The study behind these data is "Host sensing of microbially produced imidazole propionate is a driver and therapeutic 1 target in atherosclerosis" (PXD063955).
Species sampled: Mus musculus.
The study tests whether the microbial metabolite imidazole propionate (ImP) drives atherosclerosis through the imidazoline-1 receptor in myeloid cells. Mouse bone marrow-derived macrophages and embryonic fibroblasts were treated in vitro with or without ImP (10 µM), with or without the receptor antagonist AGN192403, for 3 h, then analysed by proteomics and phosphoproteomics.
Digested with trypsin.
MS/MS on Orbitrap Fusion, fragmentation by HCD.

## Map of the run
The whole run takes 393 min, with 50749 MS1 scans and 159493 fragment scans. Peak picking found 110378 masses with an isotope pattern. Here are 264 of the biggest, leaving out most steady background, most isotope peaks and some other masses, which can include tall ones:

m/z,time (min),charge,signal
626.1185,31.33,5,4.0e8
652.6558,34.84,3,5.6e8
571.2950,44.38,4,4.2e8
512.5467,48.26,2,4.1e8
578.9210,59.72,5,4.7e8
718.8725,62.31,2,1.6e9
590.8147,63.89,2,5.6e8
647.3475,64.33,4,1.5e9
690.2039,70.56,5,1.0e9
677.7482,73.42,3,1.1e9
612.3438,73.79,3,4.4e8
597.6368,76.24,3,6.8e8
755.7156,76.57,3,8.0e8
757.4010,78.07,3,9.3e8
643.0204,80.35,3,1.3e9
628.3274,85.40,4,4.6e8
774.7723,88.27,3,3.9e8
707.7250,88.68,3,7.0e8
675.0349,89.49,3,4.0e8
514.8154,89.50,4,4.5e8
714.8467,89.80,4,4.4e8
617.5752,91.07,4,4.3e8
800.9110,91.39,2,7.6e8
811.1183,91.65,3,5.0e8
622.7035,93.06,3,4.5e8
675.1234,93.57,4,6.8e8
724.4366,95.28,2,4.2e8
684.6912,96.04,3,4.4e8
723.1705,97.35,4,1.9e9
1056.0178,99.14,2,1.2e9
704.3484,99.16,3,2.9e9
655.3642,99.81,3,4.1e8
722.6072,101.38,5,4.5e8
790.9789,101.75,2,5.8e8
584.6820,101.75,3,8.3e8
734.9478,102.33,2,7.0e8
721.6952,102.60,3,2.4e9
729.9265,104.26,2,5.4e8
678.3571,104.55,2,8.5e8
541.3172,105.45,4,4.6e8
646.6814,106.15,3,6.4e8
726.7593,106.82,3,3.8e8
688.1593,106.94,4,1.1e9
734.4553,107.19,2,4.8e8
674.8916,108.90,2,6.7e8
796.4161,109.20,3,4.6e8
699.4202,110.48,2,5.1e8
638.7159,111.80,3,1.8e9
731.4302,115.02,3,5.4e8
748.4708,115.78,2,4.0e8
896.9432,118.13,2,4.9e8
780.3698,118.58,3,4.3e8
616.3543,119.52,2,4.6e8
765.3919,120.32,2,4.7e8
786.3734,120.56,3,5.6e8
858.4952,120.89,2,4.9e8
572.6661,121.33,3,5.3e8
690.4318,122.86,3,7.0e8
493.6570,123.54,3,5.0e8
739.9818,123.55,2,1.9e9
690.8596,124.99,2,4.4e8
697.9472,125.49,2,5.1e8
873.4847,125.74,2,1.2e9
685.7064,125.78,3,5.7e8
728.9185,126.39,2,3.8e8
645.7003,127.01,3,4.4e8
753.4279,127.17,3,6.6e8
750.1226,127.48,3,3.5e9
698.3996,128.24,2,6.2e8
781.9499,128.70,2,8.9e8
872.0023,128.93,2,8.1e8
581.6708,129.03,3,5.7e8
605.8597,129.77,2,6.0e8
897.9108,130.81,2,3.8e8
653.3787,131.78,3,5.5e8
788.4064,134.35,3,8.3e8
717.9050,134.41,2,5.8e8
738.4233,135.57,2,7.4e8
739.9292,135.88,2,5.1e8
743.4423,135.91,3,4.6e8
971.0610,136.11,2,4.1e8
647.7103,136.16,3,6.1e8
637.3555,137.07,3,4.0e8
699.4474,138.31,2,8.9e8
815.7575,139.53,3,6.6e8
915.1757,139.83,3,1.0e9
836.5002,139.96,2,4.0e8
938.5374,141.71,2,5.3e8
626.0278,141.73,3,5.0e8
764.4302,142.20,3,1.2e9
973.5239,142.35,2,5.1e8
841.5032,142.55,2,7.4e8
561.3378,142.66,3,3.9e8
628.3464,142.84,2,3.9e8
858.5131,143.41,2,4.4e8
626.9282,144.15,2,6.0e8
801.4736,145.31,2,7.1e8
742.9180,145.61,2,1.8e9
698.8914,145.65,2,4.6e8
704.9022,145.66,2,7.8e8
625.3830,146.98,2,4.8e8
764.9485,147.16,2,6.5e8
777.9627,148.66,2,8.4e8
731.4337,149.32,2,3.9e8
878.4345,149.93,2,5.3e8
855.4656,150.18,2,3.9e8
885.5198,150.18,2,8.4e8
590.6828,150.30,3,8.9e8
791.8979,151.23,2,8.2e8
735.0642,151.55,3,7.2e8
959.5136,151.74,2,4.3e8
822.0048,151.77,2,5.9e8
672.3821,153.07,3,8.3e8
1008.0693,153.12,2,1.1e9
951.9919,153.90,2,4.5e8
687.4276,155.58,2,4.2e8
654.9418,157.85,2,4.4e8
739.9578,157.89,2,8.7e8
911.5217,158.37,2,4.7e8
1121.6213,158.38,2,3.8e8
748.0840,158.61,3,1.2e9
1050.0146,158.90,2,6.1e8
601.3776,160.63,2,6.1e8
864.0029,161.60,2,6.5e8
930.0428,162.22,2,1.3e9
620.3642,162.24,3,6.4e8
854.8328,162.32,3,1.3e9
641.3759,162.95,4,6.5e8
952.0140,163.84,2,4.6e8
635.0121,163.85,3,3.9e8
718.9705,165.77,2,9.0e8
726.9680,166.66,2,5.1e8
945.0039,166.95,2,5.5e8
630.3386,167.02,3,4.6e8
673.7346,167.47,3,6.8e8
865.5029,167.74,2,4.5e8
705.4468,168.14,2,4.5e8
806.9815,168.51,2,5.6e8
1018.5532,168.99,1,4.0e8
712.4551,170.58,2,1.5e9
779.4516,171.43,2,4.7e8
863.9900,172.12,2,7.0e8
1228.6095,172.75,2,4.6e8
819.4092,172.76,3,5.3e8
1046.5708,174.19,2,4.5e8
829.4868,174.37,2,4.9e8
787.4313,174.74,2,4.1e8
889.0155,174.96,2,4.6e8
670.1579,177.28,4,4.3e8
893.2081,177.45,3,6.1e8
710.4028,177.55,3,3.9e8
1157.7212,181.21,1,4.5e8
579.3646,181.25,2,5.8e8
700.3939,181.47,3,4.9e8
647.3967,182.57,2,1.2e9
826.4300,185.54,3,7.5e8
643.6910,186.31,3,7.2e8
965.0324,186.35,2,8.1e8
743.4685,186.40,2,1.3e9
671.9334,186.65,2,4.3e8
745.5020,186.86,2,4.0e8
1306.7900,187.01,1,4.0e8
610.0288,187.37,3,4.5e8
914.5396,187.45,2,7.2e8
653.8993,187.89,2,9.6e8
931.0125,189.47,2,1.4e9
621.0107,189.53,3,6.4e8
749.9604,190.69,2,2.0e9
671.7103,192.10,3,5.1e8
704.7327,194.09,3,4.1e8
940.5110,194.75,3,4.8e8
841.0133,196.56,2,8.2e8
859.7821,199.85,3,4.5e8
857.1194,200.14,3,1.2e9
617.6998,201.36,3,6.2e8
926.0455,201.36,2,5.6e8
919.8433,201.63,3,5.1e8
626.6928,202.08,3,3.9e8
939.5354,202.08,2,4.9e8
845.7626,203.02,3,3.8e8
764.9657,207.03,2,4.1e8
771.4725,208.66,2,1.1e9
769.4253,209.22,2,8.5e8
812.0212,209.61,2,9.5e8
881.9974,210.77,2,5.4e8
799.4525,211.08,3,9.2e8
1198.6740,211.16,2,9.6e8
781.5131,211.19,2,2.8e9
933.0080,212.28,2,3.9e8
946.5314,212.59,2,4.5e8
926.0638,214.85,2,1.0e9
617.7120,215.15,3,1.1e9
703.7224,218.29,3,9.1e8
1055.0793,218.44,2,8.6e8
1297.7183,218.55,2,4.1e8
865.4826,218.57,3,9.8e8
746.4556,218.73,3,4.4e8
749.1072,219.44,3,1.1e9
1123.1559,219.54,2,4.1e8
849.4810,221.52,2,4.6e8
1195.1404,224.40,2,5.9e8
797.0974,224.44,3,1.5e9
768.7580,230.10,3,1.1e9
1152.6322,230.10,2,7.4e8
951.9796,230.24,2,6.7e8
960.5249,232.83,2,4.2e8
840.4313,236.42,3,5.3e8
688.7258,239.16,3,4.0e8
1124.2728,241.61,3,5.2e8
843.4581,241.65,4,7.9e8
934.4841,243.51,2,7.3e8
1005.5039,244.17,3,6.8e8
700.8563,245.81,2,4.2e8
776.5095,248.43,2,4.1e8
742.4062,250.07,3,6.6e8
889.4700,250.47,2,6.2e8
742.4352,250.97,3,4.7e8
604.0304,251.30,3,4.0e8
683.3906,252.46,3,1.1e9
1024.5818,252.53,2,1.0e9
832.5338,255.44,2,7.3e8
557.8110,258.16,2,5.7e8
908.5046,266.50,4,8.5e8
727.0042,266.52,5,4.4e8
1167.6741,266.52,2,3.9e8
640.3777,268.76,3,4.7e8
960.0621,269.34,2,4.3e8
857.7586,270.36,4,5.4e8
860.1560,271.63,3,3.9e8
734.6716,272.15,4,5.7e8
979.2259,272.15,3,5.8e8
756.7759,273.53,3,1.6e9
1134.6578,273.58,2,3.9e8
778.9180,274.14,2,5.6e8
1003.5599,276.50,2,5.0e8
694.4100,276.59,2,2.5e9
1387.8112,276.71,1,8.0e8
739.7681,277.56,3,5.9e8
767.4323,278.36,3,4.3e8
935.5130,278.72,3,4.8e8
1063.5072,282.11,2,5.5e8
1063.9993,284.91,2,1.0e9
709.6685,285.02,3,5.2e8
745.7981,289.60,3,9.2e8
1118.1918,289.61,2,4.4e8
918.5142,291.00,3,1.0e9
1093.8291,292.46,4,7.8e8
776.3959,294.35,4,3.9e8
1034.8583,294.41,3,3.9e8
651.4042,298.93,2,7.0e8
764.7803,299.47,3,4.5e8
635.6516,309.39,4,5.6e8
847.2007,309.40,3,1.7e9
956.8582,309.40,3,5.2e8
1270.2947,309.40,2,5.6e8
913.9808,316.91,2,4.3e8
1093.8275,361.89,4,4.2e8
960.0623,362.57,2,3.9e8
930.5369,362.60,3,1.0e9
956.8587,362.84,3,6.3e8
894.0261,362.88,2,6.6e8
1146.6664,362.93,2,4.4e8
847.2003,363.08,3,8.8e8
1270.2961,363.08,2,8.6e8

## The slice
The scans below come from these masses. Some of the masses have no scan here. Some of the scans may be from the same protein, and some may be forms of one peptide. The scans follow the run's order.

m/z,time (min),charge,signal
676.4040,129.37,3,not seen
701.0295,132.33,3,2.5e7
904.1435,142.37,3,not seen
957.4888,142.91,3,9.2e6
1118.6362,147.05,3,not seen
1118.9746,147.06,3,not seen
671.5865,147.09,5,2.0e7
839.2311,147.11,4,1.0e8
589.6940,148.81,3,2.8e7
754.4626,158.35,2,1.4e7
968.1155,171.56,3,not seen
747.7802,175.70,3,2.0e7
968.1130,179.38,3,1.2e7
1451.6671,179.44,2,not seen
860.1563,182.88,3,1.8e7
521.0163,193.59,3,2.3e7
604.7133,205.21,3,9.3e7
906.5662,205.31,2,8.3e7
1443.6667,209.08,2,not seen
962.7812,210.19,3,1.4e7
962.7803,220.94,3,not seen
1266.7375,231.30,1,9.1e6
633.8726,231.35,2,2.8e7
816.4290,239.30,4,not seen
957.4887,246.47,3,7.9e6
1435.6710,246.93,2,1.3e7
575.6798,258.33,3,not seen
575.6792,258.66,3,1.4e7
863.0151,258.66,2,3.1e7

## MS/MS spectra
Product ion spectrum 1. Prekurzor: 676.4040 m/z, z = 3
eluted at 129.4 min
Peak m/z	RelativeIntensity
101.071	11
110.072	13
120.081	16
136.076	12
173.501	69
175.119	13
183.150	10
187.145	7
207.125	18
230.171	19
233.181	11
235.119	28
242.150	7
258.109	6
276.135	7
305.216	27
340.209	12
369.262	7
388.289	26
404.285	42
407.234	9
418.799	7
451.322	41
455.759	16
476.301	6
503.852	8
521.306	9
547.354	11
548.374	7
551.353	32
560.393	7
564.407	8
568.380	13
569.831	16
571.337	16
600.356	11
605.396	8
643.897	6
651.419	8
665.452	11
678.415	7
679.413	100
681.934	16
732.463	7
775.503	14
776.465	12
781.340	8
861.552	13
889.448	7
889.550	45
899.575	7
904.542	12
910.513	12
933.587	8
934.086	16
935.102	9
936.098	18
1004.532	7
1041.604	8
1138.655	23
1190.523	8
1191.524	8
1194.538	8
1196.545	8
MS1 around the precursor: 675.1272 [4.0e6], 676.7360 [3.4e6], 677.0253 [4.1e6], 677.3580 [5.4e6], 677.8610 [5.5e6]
Proposed sequence: [TMTpro]-VFQPLPHENK[TMTpro]PL
How sure: 99%
Peaks accounted for:
- 101.07: imm(Q)
- 110.07: imm(H)
- 120.08: imm(F)
- 305.22: intact tag
- 404.29: b1
- 521.31: y6 2+
- 551.35: b2
- 569.83: y7 2+
- 651.42: a3
- 679.41: b3
- 775.50: y4
- 776.47: b4
- 861.55: a5
- 889.55: b5
- 904.54: y5
- 910.51: int. PHENK[TMTpro]
- 1041.60: y6
- 1138.66: y7

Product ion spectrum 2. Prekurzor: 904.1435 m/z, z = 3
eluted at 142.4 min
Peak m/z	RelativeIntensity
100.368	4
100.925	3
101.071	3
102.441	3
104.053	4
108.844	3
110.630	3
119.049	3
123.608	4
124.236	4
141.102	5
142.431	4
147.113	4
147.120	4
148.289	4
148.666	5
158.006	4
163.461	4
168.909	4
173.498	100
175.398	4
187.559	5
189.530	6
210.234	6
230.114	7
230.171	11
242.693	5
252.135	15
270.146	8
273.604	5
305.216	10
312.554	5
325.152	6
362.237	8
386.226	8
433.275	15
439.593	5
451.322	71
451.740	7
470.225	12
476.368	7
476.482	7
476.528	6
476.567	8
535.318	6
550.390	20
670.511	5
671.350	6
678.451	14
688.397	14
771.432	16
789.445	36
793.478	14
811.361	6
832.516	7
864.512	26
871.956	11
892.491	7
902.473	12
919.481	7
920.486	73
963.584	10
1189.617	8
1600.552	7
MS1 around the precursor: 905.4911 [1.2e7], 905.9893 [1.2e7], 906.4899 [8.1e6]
Proposed sequence: [TMTpro]-GAPSATMPATAETQEVADQVK[TMTpro]
How sure: 99%
Peaks accounted for:
- 101.07: imm(Q)
- 104.05: imm(M)
- 230.11: int. TQ
- 252.14: int. PAT-H2O
- 270.15: int. PAT
- 305.22: intact tag
- 362.24: b1
- 433.28: b2
- 451.32: y1
- 470.23: int. PATAE
- 550.39: y2
- 678.45: y3
- 688.40: b5
- 771.43: b6-H2O
- 789.45: b6
- 793.48: y4
- 864.51: y5
- 892.49: a7
- 902.47: b7-H2O
- 920.49: b7
- 963.58: y6
- 1189.62: b10

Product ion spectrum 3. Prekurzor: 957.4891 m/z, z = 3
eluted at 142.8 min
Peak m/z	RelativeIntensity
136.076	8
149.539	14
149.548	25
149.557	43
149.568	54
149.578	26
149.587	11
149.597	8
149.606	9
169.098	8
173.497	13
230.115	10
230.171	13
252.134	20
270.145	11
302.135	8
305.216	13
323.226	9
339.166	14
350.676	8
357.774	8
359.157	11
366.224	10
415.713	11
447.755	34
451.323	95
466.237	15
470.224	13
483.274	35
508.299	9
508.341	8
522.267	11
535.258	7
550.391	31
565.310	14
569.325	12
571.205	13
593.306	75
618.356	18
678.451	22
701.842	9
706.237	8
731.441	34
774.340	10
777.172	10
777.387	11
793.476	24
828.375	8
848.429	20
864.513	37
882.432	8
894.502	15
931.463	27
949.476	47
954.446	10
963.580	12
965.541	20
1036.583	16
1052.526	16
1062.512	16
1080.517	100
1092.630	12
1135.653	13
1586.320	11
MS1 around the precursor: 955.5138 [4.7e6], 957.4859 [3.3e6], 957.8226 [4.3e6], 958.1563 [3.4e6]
Compared with scan 2, the neutral mass is about 160.04 Da heavier. The peaks in common include that scan's y1, y2, y3, y4, y5 and y6. Shifted by that mass: scan 2's b1 to 522.27 (b2 here), b2 to 593.31 (b3 here), b5 to 848.43 (b6 here), b6 to 949.48 (b7 here), b7 to 1080.52 (b8 here).
Proposed sequence: [TMTpro]-C[Carbamidomethyl]GAPSATMPATAETQEVADQVK[TMTpro]
How sure: 99%
Peaks accounted for:
- 169.10: int. AP
- 230.12: int. TQ
- 252.13: int. PAT-H2O
- 270.15: int. PAT
- 302.14: int. TAE
- 305.22: intact tag
- 359.16: int. ETQ
- 451.32: y1
- 470.22: int. PATAE
- 522.27: b2
- 550.39: y2
- 565.31: a3
- 593.31: b3
- 678.45: y3
- 777.39: b5
- 793.48: y4
- 848.43: b6
- 864.51: y5
- 931.46: b7-H2O
- 949.48: b7
- 963.58: y6
- 1052.53: a8
- 1062.51: b8-H2O
- 1080.52: b8
- 1092.63: y7

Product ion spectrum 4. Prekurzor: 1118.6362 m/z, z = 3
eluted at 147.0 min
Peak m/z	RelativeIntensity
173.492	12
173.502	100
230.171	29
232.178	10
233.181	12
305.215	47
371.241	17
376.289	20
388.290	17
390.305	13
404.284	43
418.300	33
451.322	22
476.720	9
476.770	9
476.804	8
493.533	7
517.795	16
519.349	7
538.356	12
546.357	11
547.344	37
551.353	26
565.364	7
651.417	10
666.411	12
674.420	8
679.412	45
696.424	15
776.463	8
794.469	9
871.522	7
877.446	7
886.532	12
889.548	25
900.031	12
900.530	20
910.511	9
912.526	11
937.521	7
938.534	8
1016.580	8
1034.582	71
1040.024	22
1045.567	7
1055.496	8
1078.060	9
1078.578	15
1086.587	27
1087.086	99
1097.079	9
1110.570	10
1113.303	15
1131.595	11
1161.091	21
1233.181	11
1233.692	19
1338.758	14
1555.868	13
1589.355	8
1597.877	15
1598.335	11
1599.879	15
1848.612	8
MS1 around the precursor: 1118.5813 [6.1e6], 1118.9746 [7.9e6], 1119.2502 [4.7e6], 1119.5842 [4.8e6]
Compared with scan 1, this peptide measures about 1326.70 Da heavier. Recurring here: that scan's b1, b2, b3, b4 and b5. Moved by the same mass, divided by the ion's charge: that scan's y7 2+ to 1233.18 (y16 2+ here).
Proposed sequence: [TMTpro]-VFQPLPHENK[TMTpro]PLTLSSYQTNK[TMTpro]
How sure: 99%
Peaks accounted for:
- 305.22: intact tag
- 376.29: a1
- 404.28: b1
- 451.32: y1
- 551.35: b2
- 565.36: y2
- 651.42: a3
- 666.41: y3
- 679.41: b3
- 776.46: b4
- 794.47: y4
- 889.55: b5
- 900.03: b10 2+
- 900.53: b10 2+ isotope
- 910.51: int. PHENK[TMTpro]
- 1131.60: y7
- 1233.18: y16 2+
- 1233.69: y16 2+ isotope
- 1555.87: y11

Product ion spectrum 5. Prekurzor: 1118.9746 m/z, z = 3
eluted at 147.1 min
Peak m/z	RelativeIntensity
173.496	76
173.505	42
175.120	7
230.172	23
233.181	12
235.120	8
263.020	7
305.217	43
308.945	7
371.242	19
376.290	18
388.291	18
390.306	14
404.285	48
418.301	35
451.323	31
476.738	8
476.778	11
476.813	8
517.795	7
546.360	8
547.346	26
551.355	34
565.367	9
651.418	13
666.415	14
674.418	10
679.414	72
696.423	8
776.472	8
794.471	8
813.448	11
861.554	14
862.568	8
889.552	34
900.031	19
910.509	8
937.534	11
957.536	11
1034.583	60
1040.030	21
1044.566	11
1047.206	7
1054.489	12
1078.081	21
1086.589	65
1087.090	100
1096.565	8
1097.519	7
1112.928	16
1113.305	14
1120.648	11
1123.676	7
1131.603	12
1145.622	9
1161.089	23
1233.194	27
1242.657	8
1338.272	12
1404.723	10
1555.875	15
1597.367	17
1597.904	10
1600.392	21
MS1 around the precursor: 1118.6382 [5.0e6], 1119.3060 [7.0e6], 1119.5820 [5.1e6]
Proposed sequence: [TMTpro]-VFQPLPHENK[TMTpro]PLTLSSYQTNK[TMTpro] selected as M+1
How sure: 99%
Peaks accounted for:
- 305.22: intact tag
- 376.29: a1
- 404.29: b1
- 451.32: y1
- 551.36: b2
- 565.37: y2
- 651.42: a3
- 666.42: y3
- 679.41: b3
- 776.47: b4
- 794.47: y4
- 861.55: a5
- 889.55: b5
- 900.03: b10 2+
- 910.51: int. PHENK[TMTpro]
- 957.54: y5
- 1044.57: y6
- 1131.60: y7
- 1233.19: y16 2+
- 1338.27: y18 2+
- 1555.88: y11

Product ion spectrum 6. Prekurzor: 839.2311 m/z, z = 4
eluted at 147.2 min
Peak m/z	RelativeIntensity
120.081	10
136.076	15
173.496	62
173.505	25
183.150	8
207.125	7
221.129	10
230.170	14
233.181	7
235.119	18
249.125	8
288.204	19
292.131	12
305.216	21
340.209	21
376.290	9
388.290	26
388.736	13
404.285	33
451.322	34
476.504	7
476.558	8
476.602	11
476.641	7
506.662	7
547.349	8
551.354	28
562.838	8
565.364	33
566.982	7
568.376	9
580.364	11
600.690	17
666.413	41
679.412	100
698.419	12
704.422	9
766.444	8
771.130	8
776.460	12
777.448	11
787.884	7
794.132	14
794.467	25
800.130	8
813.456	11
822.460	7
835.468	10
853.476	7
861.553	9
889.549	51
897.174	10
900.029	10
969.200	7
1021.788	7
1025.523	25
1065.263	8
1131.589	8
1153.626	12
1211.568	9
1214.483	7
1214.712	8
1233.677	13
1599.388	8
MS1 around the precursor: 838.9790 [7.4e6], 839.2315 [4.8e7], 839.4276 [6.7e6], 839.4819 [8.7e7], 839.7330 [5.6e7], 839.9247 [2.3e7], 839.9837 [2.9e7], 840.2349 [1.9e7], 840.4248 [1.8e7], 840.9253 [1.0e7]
Same neutral mass as scan 4, at another charge and at about the same time. The peaks in common include that scan's b4, b5, b10 2+, y1, y2, y3, y4 and y7.
Proposed sequence: [TMTpro]-VFQPLPHENK[TMTpro]PLTLSSYQTNK[TMTpro]
How sure: 99%
Peaks accounted for:
- 120.08: imm(F)
- 136.08: imm(Y)
- 207.13: int. PH-CO
- 235.12: int. PH
- 292.13: int. YQ
- 305.22: intact tag
- 376.29: a1
- 388.74: y4-H2O 2+
- 404.29: b1
- 451.32: y1
- 551.35: b2
- 565.36: y2
- 666.41: y3
- 679.41: b3
- 776.46: b4
- 777.45: y4-NH3
- 794.47: y4
- 813.46: int. HENK[TMTpro]
- 822.46: y16 3+
- 861.55: a5
- 889.55: b5
- 900.03: b10 2+
- 1131.59: y7

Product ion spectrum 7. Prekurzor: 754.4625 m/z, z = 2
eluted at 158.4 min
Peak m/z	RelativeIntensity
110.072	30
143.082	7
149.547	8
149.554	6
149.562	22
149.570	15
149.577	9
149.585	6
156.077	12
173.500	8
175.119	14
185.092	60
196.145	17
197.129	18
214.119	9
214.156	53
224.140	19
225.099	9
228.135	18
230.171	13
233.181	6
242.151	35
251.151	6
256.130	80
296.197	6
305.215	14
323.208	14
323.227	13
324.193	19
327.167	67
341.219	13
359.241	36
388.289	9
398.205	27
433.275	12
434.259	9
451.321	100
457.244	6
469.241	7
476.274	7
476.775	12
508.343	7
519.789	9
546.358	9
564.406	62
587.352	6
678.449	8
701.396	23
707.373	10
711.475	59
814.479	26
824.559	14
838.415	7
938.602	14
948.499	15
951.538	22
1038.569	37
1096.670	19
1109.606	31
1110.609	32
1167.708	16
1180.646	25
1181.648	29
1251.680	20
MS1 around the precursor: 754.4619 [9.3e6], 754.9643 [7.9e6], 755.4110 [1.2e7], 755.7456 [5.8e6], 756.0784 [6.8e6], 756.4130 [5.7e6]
Proposed sequence: QIVAGTNLFIK[TMTpro]
How sure: 99%
Peaks accounted for:
- 214.16: a2
- 224.14: b2-H2O
- 228.14: int. VAG
- 242.15: b2
- 305.22: intact tag
- 323.21: b3-H2O
- 324.19: b3-NH3
- 341.22: b3
- 451.32: y1
- 564.41: y2
- 711.48: y3
- 824.56: y4
- 938.60: y5
- 1096.67: y7
- 1167.71: y8

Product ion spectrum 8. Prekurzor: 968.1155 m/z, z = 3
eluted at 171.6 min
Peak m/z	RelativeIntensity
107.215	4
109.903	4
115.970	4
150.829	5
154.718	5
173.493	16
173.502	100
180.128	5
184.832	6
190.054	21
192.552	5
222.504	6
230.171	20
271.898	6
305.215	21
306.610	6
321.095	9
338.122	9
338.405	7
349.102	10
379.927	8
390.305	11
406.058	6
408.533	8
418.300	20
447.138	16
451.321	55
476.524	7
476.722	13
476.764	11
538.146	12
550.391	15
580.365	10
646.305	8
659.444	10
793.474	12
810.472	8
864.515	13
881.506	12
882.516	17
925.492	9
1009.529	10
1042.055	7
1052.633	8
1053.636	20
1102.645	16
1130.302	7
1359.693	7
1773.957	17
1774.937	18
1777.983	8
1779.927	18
Against scan 3, this peptide measures about 31.88 Da heavier. The peaks in common include that scan's y1, y2, y4 and y5.
Proposed sequence: [Acetyl]-M[Oxidation]MC[Carbamidomethyl]GAPSATM[Oxidation]PATAETQEVADQVK[TMTpro]
How sure: 80%
Could also be: [Acetyl]-MM[Oxidation]C[Carbamidomethyl]GAPSATM[Oxidation]PATAETQEVADQVK[TMTpro] (confidence 10%)
The site of the modification is ambiguous.
Peaks accounted for, taking the likeliest candidate:
- 190.05: b1
- 305.22: intact tag
- 321.10: b2
- 349.10: int. MC[Carbamidomethyl]G
- 451.32: y1
- 538.15: b4
- 550.39: y2
- 793.47: y4
- 864.52: y5

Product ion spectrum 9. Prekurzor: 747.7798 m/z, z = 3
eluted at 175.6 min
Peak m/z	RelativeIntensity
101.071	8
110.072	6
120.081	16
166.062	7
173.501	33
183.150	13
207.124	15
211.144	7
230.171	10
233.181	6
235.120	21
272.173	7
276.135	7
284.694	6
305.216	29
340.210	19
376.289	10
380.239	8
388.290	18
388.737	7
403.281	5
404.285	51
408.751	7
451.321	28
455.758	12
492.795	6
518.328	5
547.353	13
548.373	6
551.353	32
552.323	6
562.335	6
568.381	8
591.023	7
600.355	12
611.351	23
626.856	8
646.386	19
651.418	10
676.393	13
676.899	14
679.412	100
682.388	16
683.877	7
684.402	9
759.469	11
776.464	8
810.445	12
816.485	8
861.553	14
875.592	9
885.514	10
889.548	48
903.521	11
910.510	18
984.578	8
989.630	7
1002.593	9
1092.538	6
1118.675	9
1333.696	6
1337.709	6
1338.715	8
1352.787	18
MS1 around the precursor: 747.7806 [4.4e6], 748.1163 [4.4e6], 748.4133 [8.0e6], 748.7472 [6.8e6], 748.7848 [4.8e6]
Compared with scan 1, the neutral mass is about 214.13 Da heavier. Recurring here: scan 1's b1, b2, b3, b4 and b5. Shifted by that mass, divided by the ion's charge: that scan's y4 to 989.63 (y6 here), y5 to 1118.68 (y7 here), y7 to 1352.79 (y9 here), y7 2+ to 676.90 (y9 2+ here).
Proposed sequence: [TMTpro]-VFQPLPHENK[TMTpro]PLTL
How sure: 99%
Peaks accounted for:
- 101.07: imm(Q)
- 110.07: imm(H)
- 120.08: imm(F)
- 183.15: int. PL-CO
- 207.12: int. PH-CO
- 211.14: int. PL
- 235.12: int. PH
- 276.14: int. FQ
- 305.22: intact tag
- 376.29: a1
- 404.29: b1
- 547.35: int. NK[TMTpro]
- 551.35: b2
- 562.34: b7 2+
- 626.86: b8 2+
- 651.42: a3
- 676.39: int. ENK[TMTpro]
- 676.90: y9 2+
- 679.41: b3
- 683.88: b9 2+
- 776.46: b4
- 861.55: a5
- 875.59: y5
- 889.55: b5
- 910.51: int. PHENK[TMTpro]
- 989.63: y6
- 1118.68: y7
- 1352.79: y9

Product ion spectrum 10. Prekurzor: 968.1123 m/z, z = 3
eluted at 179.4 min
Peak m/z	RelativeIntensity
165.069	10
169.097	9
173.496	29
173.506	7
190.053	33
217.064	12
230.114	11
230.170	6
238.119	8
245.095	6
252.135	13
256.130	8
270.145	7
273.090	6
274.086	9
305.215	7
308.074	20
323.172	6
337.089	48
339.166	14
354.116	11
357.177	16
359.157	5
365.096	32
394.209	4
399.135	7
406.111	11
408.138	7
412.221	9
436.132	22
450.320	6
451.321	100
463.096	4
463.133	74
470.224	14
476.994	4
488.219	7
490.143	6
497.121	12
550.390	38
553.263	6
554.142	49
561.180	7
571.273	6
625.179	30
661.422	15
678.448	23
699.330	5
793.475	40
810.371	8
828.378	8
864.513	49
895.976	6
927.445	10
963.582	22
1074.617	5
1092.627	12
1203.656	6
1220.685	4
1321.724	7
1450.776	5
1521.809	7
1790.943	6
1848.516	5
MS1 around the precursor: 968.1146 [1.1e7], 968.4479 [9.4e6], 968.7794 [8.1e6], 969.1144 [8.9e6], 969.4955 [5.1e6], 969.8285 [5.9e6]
Compared with scan 3, this peptide measures about 31.87 Da heavier. The peaks in common include that scan's y1, y2, y3, y4, y5, y6 and y7. Moved by the same mass: that scan's b2 to 554.14 (b4 here), b3 to 625.18 (b5 here).
Proposed sequence: [Acetyl]-M[Oxidation]M[Oxidation]C[Carbamidomethyl]GAPSATMPATAETQEVADQVK[TMTpro]
How sure: 99%
Peaks accounted for:
- 169.10: int. AP
- 190.05: b1
- 230.11: int. TQ
- 238.12: int. APS-H2O
- 252.14: int. PAT-H2O
- 256.13: int. APS
- 270.15: int. PAT
- 273.09: b2-CH4SO
- 305.22: intact tag
- 308.07: int. M[Oxidation]C[Carbamidomethyl]
- 337.09: b2
- 339.17: int. QEV-H2O
- 357.18: int. QEV
- 359.16: int. ETQ
- 365.10: int. M[Oxidation]C[Carbamidomethyl]G
- 436.13: int. M[Oxidation]C[Carbamidomethyl]GA
- 451.32: y1
- 470.22: int. PATAE
- 488.22: int. PSATM
- 490.14: b4-CH4SO
- 497.12: b3
- 550.39: y2
- 554.14: b4
- 561.18: b5-CH4SO
- 571.27: int. PATAET
- 625.18: b5
- 661.42: y3-NH3
- 678.45: y3
- 793.48: y4
- 864.51: y5
- 895.98: y14 2+
- 963.58: y6
- 1074.62: y7-H2O
- 1092.63: y7
- 1203.66: y8-NH3
- 1220.69: y8
- 1321.72: y9
- 1450.78: y10
- 1521.81: y11
- 1790.94: y14

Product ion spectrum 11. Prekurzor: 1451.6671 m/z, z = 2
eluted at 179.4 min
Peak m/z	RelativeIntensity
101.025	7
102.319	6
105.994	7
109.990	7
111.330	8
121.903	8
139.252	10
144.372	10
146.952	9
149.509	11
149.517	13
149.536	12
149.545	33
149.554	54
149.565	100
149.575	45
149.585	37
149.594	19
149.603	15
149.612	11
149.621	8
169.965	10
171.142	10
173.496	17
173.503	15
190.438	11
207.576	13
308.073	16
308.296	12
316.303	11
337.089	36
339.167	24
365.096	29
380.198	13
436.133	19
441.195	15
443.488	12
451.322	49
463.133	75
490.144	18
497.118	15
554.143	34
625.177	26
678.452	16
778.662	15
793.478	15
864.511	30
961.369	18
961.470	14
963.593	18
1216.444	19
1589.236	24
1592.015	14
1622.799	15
Same neutral mass as scan 10, in a different charge state and at about the same time. Recurring here: scan 10's b3, b4, b5, y1, y3, y4, y5 and y6.
Proposed sequence: [Acetyl]-M[Oxidation]M[Oxidation]C[Carbamidomethyl]GAPSATMPATAETQEVADQVK[TMTpro]
How sure: 90%
Peaks accounted for:
- 337.09: b2
- 365.10: int. M[Oxidation]C[Carbamidomethyl]G
- 436.13: int. M[Oxidation]C[Carbamidomethyl]GA
- 451.32: y1
- 490.14: b4-CH4SO
- 497.12: b3
- 554.14: b4
- 625.18: b5
- 678.45: y3
- 793.48: y4
- 864.51: y5
- 963.59: y6

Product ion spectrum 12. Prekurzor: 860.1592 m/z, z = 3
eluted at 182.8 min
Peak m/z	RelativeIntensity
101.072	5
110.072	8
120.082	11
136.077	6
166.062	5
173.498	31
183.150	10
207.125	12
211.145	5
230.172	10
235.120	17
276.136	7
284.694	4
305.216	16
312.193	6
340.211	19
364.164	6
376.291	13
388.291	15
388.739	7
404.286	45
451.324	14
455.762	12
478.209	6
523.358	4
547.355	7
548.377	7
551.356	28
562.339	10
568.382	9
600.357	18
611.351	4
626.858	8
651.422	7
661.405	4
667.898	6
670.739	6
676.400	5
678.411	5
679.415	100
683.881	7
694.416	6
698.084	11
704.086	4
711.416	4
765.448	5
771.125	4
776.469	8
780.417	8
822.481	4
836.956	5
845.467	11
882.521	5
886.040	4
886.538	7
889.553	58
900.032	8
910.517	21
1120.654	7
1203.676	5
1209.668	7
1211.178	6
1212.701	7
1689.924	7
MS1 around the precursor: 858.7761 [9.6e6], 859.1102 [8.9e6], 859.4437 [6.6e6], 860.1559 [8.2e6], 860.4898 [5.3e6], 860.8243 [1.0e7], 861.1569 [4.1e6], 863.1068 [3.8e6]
Against scan 9, this peptide measures about 337.14 Da heavier. Shared peaks include that scan's b1, b2, b3, b4, b5, b7 2+, b8 2+ and b9 2+. Shifted by that mass, divided by the ion's charge: that scan's y9 to 1689.92 (y12 here), y9 2+ to 845.47 (y12 2+ here).
Proposed sequence: [TMTpro]-VFQPLPHENK[TMTpro]PLTLSSY
How sure: 99%
Peaks accounted for:
- 101.07: imm(Q)
- 110.07: imm(H)
- 120.08: imm(F)
- 136.08: imm(Y)
- 183.15: int. PL-CO
- 207.13: int. PH-CO
- 211.15: int. PL
- 235.12: int. PH
- 276.14: int. FQ
- 305.22: intact tag
- 312.19: int. PLT
- 364.16: int. PHE
- 376.29: a1
- 404.29: b1
- 478.21: int. PHEN
- 523.36: a2
- 547.36: int. NK[TMTpro]
- 551.36: b2
- 562.34: b7 2+
- 626.86: b8 2+
- 651.42: a3
- 661.41: b3-H2O
- 676.40: int. ENK[TMTpro]
- 679.42: b3
- 683.88: b9 2+
- 776.47: b4
- 780.42: y7
- 836.96: y12-NH3 2+
- 845.47: y12 2+
- 889.55: b5
- 900.03: b10 2+
- 910.52: int. PHENK[TMTpro]
- 1689.92: y12

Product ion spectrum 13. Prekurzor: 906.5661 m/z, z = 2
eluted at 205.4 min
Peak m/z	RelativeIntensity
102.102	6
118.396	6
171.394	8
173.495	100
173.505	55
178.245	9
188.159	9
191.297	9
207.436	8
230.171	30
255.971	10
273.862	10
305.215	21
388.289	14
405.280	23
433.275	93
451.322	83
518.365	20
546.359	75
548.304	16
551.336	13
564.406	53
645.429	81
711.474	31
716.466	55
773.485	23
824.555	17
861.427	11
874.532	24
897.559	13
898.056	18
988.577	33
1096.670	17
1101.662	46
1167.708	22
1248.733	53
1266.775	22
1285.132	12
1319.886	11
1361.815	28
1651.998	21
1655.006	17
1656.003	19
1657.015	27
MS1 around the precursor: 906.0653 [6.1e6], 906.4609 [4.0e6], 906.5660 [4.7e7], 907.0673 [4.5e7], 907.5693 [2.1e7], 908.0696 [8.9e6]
Relative to scan 7, this peptide measures about 304.21 Da heavier. The peaks in common include that scan's y1, y2, y3, y4, y7 and y8. Shifted by that mass: scan 7's b2 to 546.36, b3 to 645.43.
Proposed sequence: [TMTpro]-QIVAGTNLFIK[TMTpro]
How sure: 99%
Peaks accounted for:
- 305.22: intact tag
- 405.28: a1
- 433.28: b1
- 451.32: y1
- 518.37: a2
- 546.36: b2
- 564.41: y2
- 645.43: b3
- 711.47: y3
- 716.47: b4
- 773.49: b5
- 824.56: y4
- 874.53: b6
- 897.56: prec-H2O 2+
- 898.06: prec-NH3 2+
- 988.58: b7
- 1096.67: y7
- 1101.66: b8
- 1167.71: y8
- 1248.73: b9
- 1266.78: y9
- 1361.82: b10

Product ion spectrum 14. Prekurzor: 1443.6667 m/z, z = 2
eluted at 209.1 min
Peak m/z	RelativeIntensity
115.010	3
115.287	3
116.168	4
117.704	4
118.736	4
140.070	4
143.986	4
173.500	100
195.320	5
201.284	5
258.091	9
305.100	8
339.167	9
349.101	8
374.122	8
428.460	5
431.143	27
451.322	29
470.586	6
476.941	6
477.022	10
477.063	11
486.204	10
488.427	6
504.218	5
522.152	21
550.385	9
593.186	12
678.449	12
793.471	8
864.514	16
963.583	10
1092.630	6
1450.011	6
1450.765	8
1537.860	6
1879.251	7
Against scan 10, this peptide measures about 16.00 Da lighter. The peaks in common include scan 10's y1, y2, y3, y4, y5, y6, y7 and y10.
Proposed sequence: [Acetyl]-MMC[Carbamidomethyl]GAPSATM[Oxidation]PATAETQEVADQVK[TMTpro]
How sure: 90%
Peaks accounted for:
- 305.10: b2
- 349.10: int. MC[Carbamidomethyl]G
- 451.32: y1
- 504.22: int. PSATM[Oxidation]
- 522.15: b4
- 550.39: y2
- 593.19: b5
- 678.45: y3
- 793.47: y4
- 864.51: y5
- 963.58: y6
- 1092.63: y7
- 1450.77: y10

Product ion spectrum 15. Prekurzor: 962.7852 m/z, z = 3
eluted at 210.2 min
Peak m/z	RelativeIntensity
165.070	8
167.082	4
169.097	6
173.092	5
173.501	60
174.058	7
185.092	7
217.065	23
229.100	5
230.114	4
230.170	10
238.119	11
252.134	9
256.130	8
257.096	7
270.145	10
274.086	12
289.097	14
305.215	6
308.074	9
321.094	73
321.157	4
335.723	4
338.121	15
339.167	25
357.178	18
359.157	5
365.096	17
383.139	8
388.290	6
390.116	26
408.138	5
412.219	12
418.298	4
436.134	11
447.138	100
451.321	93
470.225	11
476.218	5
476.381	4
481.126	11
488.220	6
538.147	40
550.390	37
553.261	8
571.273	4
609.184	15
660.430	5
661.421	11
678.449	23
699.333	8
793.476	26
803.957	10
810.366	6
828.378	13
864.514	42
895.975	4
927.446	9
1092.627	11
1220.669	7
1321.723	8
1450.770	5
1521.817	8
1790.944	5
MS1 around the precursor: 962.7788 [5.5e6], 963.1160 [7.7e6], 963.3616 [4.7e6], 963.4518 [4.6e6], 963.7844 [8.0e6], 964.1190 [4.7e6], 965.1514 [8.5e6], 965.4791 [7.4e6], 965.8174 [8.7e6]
The same neutral mass as scan 14, in a different charge state. A modification may sit on another residue here, which would move the fragments between the two sites. Shared peaks include that scan's y1, y2, y3, y4, y5, y7 and y10.
Proposed sequence: [Acetyl]-MM[Oxidation]C[Carbamidomethyl]GAPSATMPATAETQEVADQVK[TMTpro]
How sure: 80%
Could also be: [Acetyl]-M[Oxidation]MC[Carbamidomethyl]GAPSATMPATAETQEVADQVK[TMTpro] (confidence 15%)
The site of the modification is ambiguous.
Peaks accounted for, taking the likeliest candidate:
- 167.08: int. PS-H2O
- 169.10: int. AP
- 173.09: int. AT
- 174.06: b1
- 185.09: int. PS
- 229.10: int. MP
- 230.11: int. TQ
- 238.12: int. APS-H2O
- 252.13: int. PAT-H2O
- 256.13: int. APS
- 257.10: b2-CH4SO
- 270.15: int. PAT
- 289.10: int. C[Carbamidomethyl]GA
- 305.22: intact tag
- 308.07: int. M[Oxidation]C[Carbamidomethyl]
- 321.09: b2
- 339.17: int. QEV-H2O
- 357.18: int. QEV
- 359.16: int. ETQ
- 365.10: int. M[Oxidation]C[Carbamidomethyl]G
- 436.13: int. M[Oxidation]C[Carbamidomethyl]GA
- 451.32: y1
- 470.23: int. PATAE
- 481.13: b3
- 488.22: int. PSATM
- 538.15: b4
- 550.39: y2
- 571.27: int. PATAET
- 609.18: b5
- 661.42: y3-NH3
- 678.45: y3
- 793.48: y4
- 864.51: y5
- 895.98: y14 2+
- 1092.63: y7
- 1321.72: y9
- 1450.77: y10
- 1521.82: y11
- 1790.94: y14

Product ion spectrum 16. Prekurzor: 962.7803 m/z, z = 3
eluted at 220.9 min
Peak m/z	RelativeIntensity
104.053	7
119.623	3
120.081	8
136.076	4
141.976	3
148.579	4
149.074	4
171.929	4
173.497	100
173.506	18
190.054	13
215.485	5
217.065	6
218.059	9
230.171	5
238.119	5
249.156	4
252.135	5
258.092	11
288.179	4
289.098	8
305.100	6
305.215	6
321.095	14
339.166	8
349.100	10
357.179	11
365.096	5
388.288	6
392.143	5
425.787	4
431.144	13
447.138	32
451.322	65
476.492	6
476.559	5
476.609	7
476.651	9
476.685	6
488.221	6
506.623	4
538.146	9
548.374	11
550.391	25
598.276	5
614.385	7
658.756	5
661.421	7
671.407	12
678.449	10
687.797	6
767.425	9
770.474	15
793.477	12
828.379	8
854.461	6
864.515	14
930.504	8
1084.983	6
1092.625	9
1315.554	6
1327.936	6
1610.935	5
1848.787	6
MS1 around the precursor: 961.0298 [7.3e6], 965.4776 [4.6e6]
Same neutral mass as scan 14, in a different charge state, but 12 min later. A modification may sit on another residue here, which would move the fragments between the two sites. Recurring here: scan 14's y1, y2, y3, y4, y5 and y7.
Proposed sequence: [Acetyl]-M[Oxidation]MC[Carbamidomethyl]GAPSATMPATAETQEVADQVK[TMTpro]
How sure: 85%
Peaks accounted for:
- 104.05: imm(M)
- 190.05: b1
- 289.10: int. C[Carbamidomethyl]GA
- 305.22: intact tag
- 321.10: b2
- 339.17: int. QEV-H2O
- 349.10: int. MC[Carbamidomethyl]G
- 357.18: int. QEV
- 451.32: y1
- 488.22: int. PSATM
- 538.15: b4
- 550.39: y2
- 661.42: y3-NH3
- 678.45: y3
- 793.48: y4
- 864.52: y5
- 1092.63: y7

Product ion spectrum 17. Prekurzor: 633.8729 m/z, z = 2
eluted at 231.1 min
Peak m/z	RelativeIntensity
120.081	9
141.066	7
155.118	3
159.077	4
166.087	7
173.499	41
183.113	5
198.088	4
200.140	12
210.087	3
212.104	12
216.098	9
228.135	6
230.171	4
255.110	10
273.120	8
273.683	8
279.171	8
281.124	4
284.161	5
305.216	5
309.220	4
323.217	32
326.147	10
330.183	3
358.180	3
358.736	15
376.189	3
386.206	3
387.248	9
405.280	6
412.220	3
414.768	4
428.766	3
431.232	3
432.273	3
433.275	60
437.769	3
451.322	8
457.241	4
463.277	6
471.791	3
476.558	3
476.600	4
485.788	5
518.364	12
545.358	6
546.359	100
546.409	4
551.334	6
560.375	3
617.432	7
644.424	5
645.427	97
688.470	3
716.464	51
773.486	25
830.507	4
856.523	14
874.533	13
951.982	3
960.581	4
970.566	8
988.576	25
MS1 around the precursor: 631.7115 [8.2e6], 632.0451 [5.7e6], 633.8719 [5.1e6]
Against scan 13, this peptide measures about 545.39 Da lighter. Shared peaks include scan 13's b1, b2, b3, b4, b5, b6 and b7. Moved by the same mass: that scan's y3 to 166.09 (y1 here), y4 to 279.17 (y2 here).
Proposed sequence: [TMTpro]-QIVAGTNLF
How sure: 99%
Peaks accounted for:
- 120.08: imm(F)
- 141.07: int. GT-H2O
- 159.08: int. GT
- 166.09: y1
- 198.09: int. TN-H2O
- 200.14: int. NL-CO
- 216.10: int. TN
- 228.14: int. NL
- 255.11: int. GTN-H2O
- 273.12: int. GTN
- 279.17: y2
- 305.22: intact tag
- 376.19: y3-NH3
- 386.21: int. GTNL
- 405.28: a1
- 433.28: b1
- 518.36: a2
- 546.36: b2
- 617.43: a3
- 645.43: b3
- 688.47: a4
- 716.46: b4
- 773.49: b5
- 856.52: b6-H2O
- 874.53: b6
- 960.58: a7
- 970.57: b7-H2O
- 988.58: b7

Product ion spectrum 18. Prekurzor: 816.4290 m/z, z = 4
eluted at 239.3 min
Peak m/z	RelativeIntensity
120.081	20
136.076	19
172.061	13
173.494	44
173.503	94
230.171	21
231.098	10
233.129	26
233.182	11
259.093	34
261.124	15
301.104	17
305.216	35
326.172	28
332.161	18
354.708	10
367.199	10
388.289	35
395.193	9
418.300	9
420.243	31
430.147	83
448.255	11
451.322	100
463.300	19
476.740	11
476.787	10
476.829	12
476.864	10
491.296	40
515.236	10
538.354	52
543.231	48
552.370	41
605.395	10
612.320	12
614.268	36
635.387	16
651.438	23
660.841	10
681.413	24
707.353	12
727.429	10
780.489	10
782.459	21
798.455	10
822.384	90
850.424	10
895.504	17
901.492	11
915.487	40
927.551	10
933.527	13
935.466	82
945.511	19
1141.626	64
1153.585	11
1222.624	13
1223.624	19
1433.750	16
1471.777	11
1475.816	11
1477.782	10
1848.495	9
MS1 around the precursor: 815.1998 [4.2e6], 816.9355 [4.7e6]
Proposed sequence: [TMTpro]-N[Deamidated]GTEDLPYAMK[TMTpro]PIDYYTETK[TMTpro]
How sure: 99%
Peaks accounted for:
- 136.08: imm(Y)
- 305.22: intact tag
- 326.17: int. DLP
- 332.16: int. PYA
- 420.24: b1
- 451.32: y1
- 552.37: y2
- 635.39: int. AMK[TMTpro]
- 681.41: y3
- 707.35: b4
- 782.46: y4
- 798.46: int. YAMK[TMTpro]
- 822.38: b5
- 895.50: int. PYAMK[TMTpro]
- 915.49: b11 2+
- 933.53: y10 2+
- 935.47: b6
- 1223.62: y7
- 1433.75: y9

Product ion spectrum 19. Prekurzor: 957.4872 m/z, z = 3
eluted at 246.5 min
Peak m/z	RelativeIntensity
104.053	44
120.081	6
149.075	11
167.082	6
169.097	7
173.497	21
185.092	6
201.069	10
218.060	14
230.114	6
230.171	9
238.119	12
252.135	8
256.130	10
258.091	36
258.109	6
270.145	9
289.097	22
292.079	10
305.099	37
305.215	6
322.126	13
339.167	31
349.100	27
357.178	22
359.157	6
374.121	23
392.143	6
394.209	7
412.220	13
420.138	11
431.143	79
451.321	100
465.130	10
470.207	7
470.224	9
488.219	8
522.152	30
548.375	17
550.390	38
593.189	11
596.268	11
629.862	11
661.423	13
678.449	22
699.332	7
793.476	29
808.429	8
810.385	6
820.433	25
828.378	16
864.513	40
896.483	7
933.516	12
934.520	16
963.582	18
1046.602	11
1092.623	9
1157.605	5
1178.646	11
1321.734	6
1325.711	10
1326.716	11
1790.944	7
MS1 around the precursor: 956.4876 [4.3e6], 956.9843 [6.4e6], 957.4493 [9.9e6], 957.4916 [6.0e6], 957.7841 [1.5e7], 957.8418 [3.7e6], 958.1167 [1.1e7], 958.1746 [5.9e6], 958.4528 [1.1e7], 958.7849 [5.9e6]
The same precursor as scan 3, but 104 min later. Shared peaks include that scan's y1, y2, y3, y4, y5, y6 and y7.
Proposed sequence: [TMTpro]-C[Carbamidomethyl]GAPSATMPATAETQEVADQVK[TMTpro]
How sure: 90%
Peaks accounted for:
- 104.05: imm(M)
- 238.12: int. APS-H2O
- 252.14: int. PAT-H2O
- 256.13: int. APS
- 270.15: int. PAT
- 305.22: intact tag
- 339.17: int. QEV-H2O
- 357.18: int. QEV
- 359.16: int. ETQ
- 451.32: y1
- 470.22: int. PATAE
- 488.22: int. PSATM
- 550.39: y2
- 661.42: y3-NH3
- 678.45: y3
- 793.48: y4
- 864.51: y5
- 963.58: y6
- 1092.62: y7
- 1321.73: y9
- 1790.94: y14

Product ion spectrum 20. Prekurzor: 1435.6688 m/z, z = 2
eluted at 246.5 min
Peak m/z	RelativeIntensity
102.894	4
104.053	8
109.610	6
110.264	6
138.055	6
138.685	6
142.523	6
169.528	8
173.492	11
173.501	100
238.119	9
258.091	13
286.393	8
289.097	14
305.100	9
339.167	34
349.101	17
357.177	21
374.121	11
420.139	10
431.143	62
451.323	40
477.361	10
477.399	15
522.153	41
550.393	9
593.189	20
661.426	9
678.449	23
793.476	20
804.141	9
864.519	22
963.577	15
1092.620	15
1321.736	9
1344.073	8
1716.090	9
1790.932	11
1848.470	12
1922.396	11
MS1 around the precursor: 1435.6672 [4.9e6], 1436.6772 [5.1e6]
Compared with scan 14, the neutral mass is about 16.00 Da lighter. The peaks in common include scan 14's b5, y1, y2, y3, y4, y5, y6 and y7.
Proposed sequence: [Acetyl]-MMC[Carbamidomethyl]GAPSATMPATAETQEVADQVK[TMTpro]
How sure: 99%
Peaks accounted for:
- 104.05: imm(M)
- 289.10: int. C[Carbamidomethyl]GA
- 305.10: b2
- 339.17: int. QEV-H2O
- 349.10: int. MC[Carbamidomethyl]G
- 357.18: int. QEV
- 420.14: int. MC[Carbamidomethyl]GA
- 451.32: y1
- 522.15: b4
- 550.39: y2
- 593.19: b5
- 661.43: y3-NH3
- 678.45: y3
- 793.48: y4
- 864.52: y5
- 963.58: y6
- 1092.62: y7
- 1321.74: y9
- 1790.93: y14

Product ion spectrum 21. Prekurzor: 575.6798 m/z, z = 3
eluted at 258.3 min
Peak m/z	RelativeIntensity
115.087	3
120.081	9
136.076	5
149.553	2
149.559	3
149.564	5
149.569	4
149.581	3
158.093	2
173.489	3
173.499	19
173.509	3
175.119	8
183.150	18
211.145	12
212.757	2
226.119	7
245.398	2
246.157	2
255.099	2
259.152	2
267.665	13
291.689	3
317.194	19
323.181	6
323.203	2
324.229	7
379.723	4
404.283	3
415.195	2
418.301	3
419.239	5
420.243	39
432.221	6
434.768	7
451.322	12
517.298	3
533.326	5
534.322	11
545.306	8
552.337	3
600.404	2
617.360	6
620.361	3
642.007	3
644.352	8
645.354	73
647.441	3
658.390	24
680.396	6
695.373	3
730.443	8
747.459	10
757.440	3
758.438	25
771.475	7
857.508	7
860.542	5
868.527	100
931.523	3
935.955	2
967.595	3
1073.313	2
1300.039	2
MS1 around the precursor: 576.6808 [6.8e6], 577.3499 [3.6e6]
Proposed sequence: [TMTpro]-DPQLVPILIDAAR
How sure: 99%
Peaks accounted for:
- 158.09: y1-NH3
- 175.12: y1
- 183.15: int. PI-CO
- 211.15: int. PI
- 226.12: int. PQ
- 246.16: y2
- 317.19: y3
- 324.23: int. PIL
- 415.20: y4-NH3
- 420.24: b1
- 432.22: y4
- 434.77: y8 2+
- 517.30: b2
- 545.31: y5
- 552.34: int. PILID
- 617.36: a3
- 645.35: b3
- 658.39: y6
- 730.44: a4
- 758.44: b4
- 771.48: y7
- 857.51: b5
- 868.53: y8
- 967.60: y9

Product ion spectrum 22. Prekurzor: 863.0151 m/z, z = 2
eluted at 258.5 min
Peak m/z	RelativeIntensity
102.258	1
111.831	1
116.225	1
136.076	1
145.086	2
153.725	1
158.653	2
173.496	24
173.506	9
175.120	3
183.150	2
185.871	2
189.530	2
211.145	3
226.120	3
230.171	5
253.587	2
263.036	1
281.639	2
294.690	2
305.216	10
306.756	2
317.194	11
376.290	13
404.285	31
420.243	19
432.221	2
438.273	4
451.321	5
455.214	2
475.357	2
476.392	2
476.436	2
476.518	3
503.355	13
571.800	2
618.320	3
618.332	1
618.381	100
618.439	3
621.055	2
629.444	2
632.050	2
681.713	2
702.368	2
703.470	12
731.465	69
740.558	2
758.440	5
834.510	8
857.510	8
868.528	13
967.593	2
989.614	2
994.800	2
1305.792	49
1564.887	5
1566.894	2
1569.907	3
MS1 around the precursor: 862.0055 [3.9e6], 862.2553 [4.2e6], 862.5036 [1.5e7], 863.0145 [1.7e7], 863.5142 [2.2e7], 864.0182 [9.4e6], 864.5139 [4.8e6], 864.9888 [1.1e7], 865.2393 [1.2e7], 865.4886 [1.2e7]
Same neutral mass as scan 21, in a different charge state and at about the same time. Shared peaks include scan 21's b1, b4, b5, y1, y3, y4, y8 and y9.
Proposed sequence: [TMTpro]-DPQLVPILIDAAR
How sure: 99%
Peaks accounted for:
- 175.12: y1
- 305.22: intact tag
- 317.19: y3
- 420.24: b1
- 432.22: y4
- 438.27: int. PQLV
- 758.44: b4
- 857.51: b5
- 868.53: y8
- 967.59: y9
- 1305.79: y12

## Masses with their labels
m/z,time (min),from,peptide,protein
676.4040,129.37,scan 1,[TMTpro]-VFQPLPHENK[TMTpro]PL,Cstb
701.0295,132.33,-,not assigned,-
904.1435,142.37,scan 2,[TMTpro]-GAPSATMPATAETQEVADQVK[TMTpro],Cstb
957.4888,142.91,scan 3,[TMTpro]-C[Carbamidomethyl]GAPSATMPATAETQEVADQVK[TMTpro],Cstb
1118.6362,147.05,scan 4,[TMTpro]-VFQPLPHENK[TMTpro]PLTLSSYQTNK[TMTpro],Cstb
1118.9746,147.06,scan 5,[TMTpro]-VFQPLPHENK[TMTpro]PLTLSSYQTNK[TMTpro] selected as M+1,Cstb
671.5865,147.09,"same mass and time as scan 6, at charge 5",[TMTpro]-VFQPLPHENK[TMTpro]PLTLSSYQTNK[TMTpro],Cstb
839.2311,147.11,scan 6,[TMTpro]-VFQPLPHENK[TMTpro]PLTLSSYQTNK[TMTpro],Cstb
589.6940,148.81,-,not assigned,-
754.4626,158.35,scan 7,QIVAGTNLFIK[TMTpro],Cstb
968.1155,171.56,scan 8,[Acetyl]-M[Oxidation]MC[Carbamidomethyl]GAPSATM[Oxidation]PATAETQEVADQVK[TMTpro] (site uncertain),Cstb
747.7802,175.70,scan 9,[TMTpro]-VFQPLPHENK[TMTpro]PLTL,Cstb
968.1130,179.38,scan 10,[Acetyl]-M[Oxidation]M[Oxidation]C[Carbamidomethyl]GAPSATMPATAETQEVADQVK[TMTpro],Cstb
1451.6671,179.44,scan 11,[Acetyl]-M[Oxidation]M[Oxidation]C[Carbamidomethyl]GAPSATMPATAETQEVADQVK[TMTpro],Cstb
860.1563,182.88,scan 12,[TMTpro]-VFQPLPHENK[TMTpro]PLTLSSY,Cstb
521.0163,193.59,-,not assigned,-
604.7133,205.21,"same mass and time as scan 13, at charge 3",[TMTpro]-QIVAGTNLFIK[TMTpro],Cstb
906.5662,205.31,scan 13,[TMTpro]-QIVAGTNLFIK[TMTpro],Cstb
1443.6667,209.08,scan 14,[Acetyl]-MMC[Carbamidomethyl]GAPSATM[Oxidation]PATAETQEVADQVK[TMTpro],Cstb
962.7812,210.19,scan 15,[Acetyl]-MM[Oxidation]C[Carbamidomethyl]GAPSATMPATAETQEVADQVK[TMTpro] (site uncertain),Cstb
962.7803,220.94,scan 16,[Acetyl]-M[Oxidation]MC[Carbamidomethyl]GAPSATMPATAETQEVADQVK[TMTpro],Cstb
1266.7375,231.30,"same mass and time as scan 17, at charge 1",[TMTpro]-QIVAGTNLF,Cstb
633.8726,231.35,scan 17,[TMTpro]-QIVAGTNLF,Cstb
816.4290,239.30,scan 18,[TMTpro]-N[Deamidated]GTEDLPYAMK[TMTpro]PIDYYTETK[TMTpro],Nsdhl
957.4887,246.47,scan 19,[TMTpro]-C[Carbamidomethyl]GAPSATMPATAETQEVADQVK[TMTpro],Cstb
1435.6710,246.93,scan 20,[Acetyl]-MMC[Carbamidomethyl]GAPSATMPATAETQEVADQVK[TMTpro],Cstb
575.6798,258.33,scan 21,[TMTpro]-DPQLVPILIDAAR,Nsdhl
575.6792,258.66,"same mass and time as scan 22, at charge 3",[TMTpro]-DPQLVPILIDAAR,Nsdhl
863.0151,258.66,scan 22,[TMTpro]-DPQLVPILIDAAR,Nsdhl

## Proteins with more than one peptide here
- Scans 1, 2, 3, 4, 5, 6, 7, 8, 9, 10, 11, 12, 13, 14, 15, 16, 17, 19 and 20: 9 peptides of Cystatin-B (Cstb, Q62426). These scans cover residues 1-24, 46-56 and 69-89 of its 98 residues.
- Scans 18, 21 and 22: 2 peptides of Sterol-4-alpha-carboxylate 3-dehydrogenase, decarboxylating (Nsdhl, Q9R1J0). These scans cover residues 146-165 and 197-209 of its 362 residues.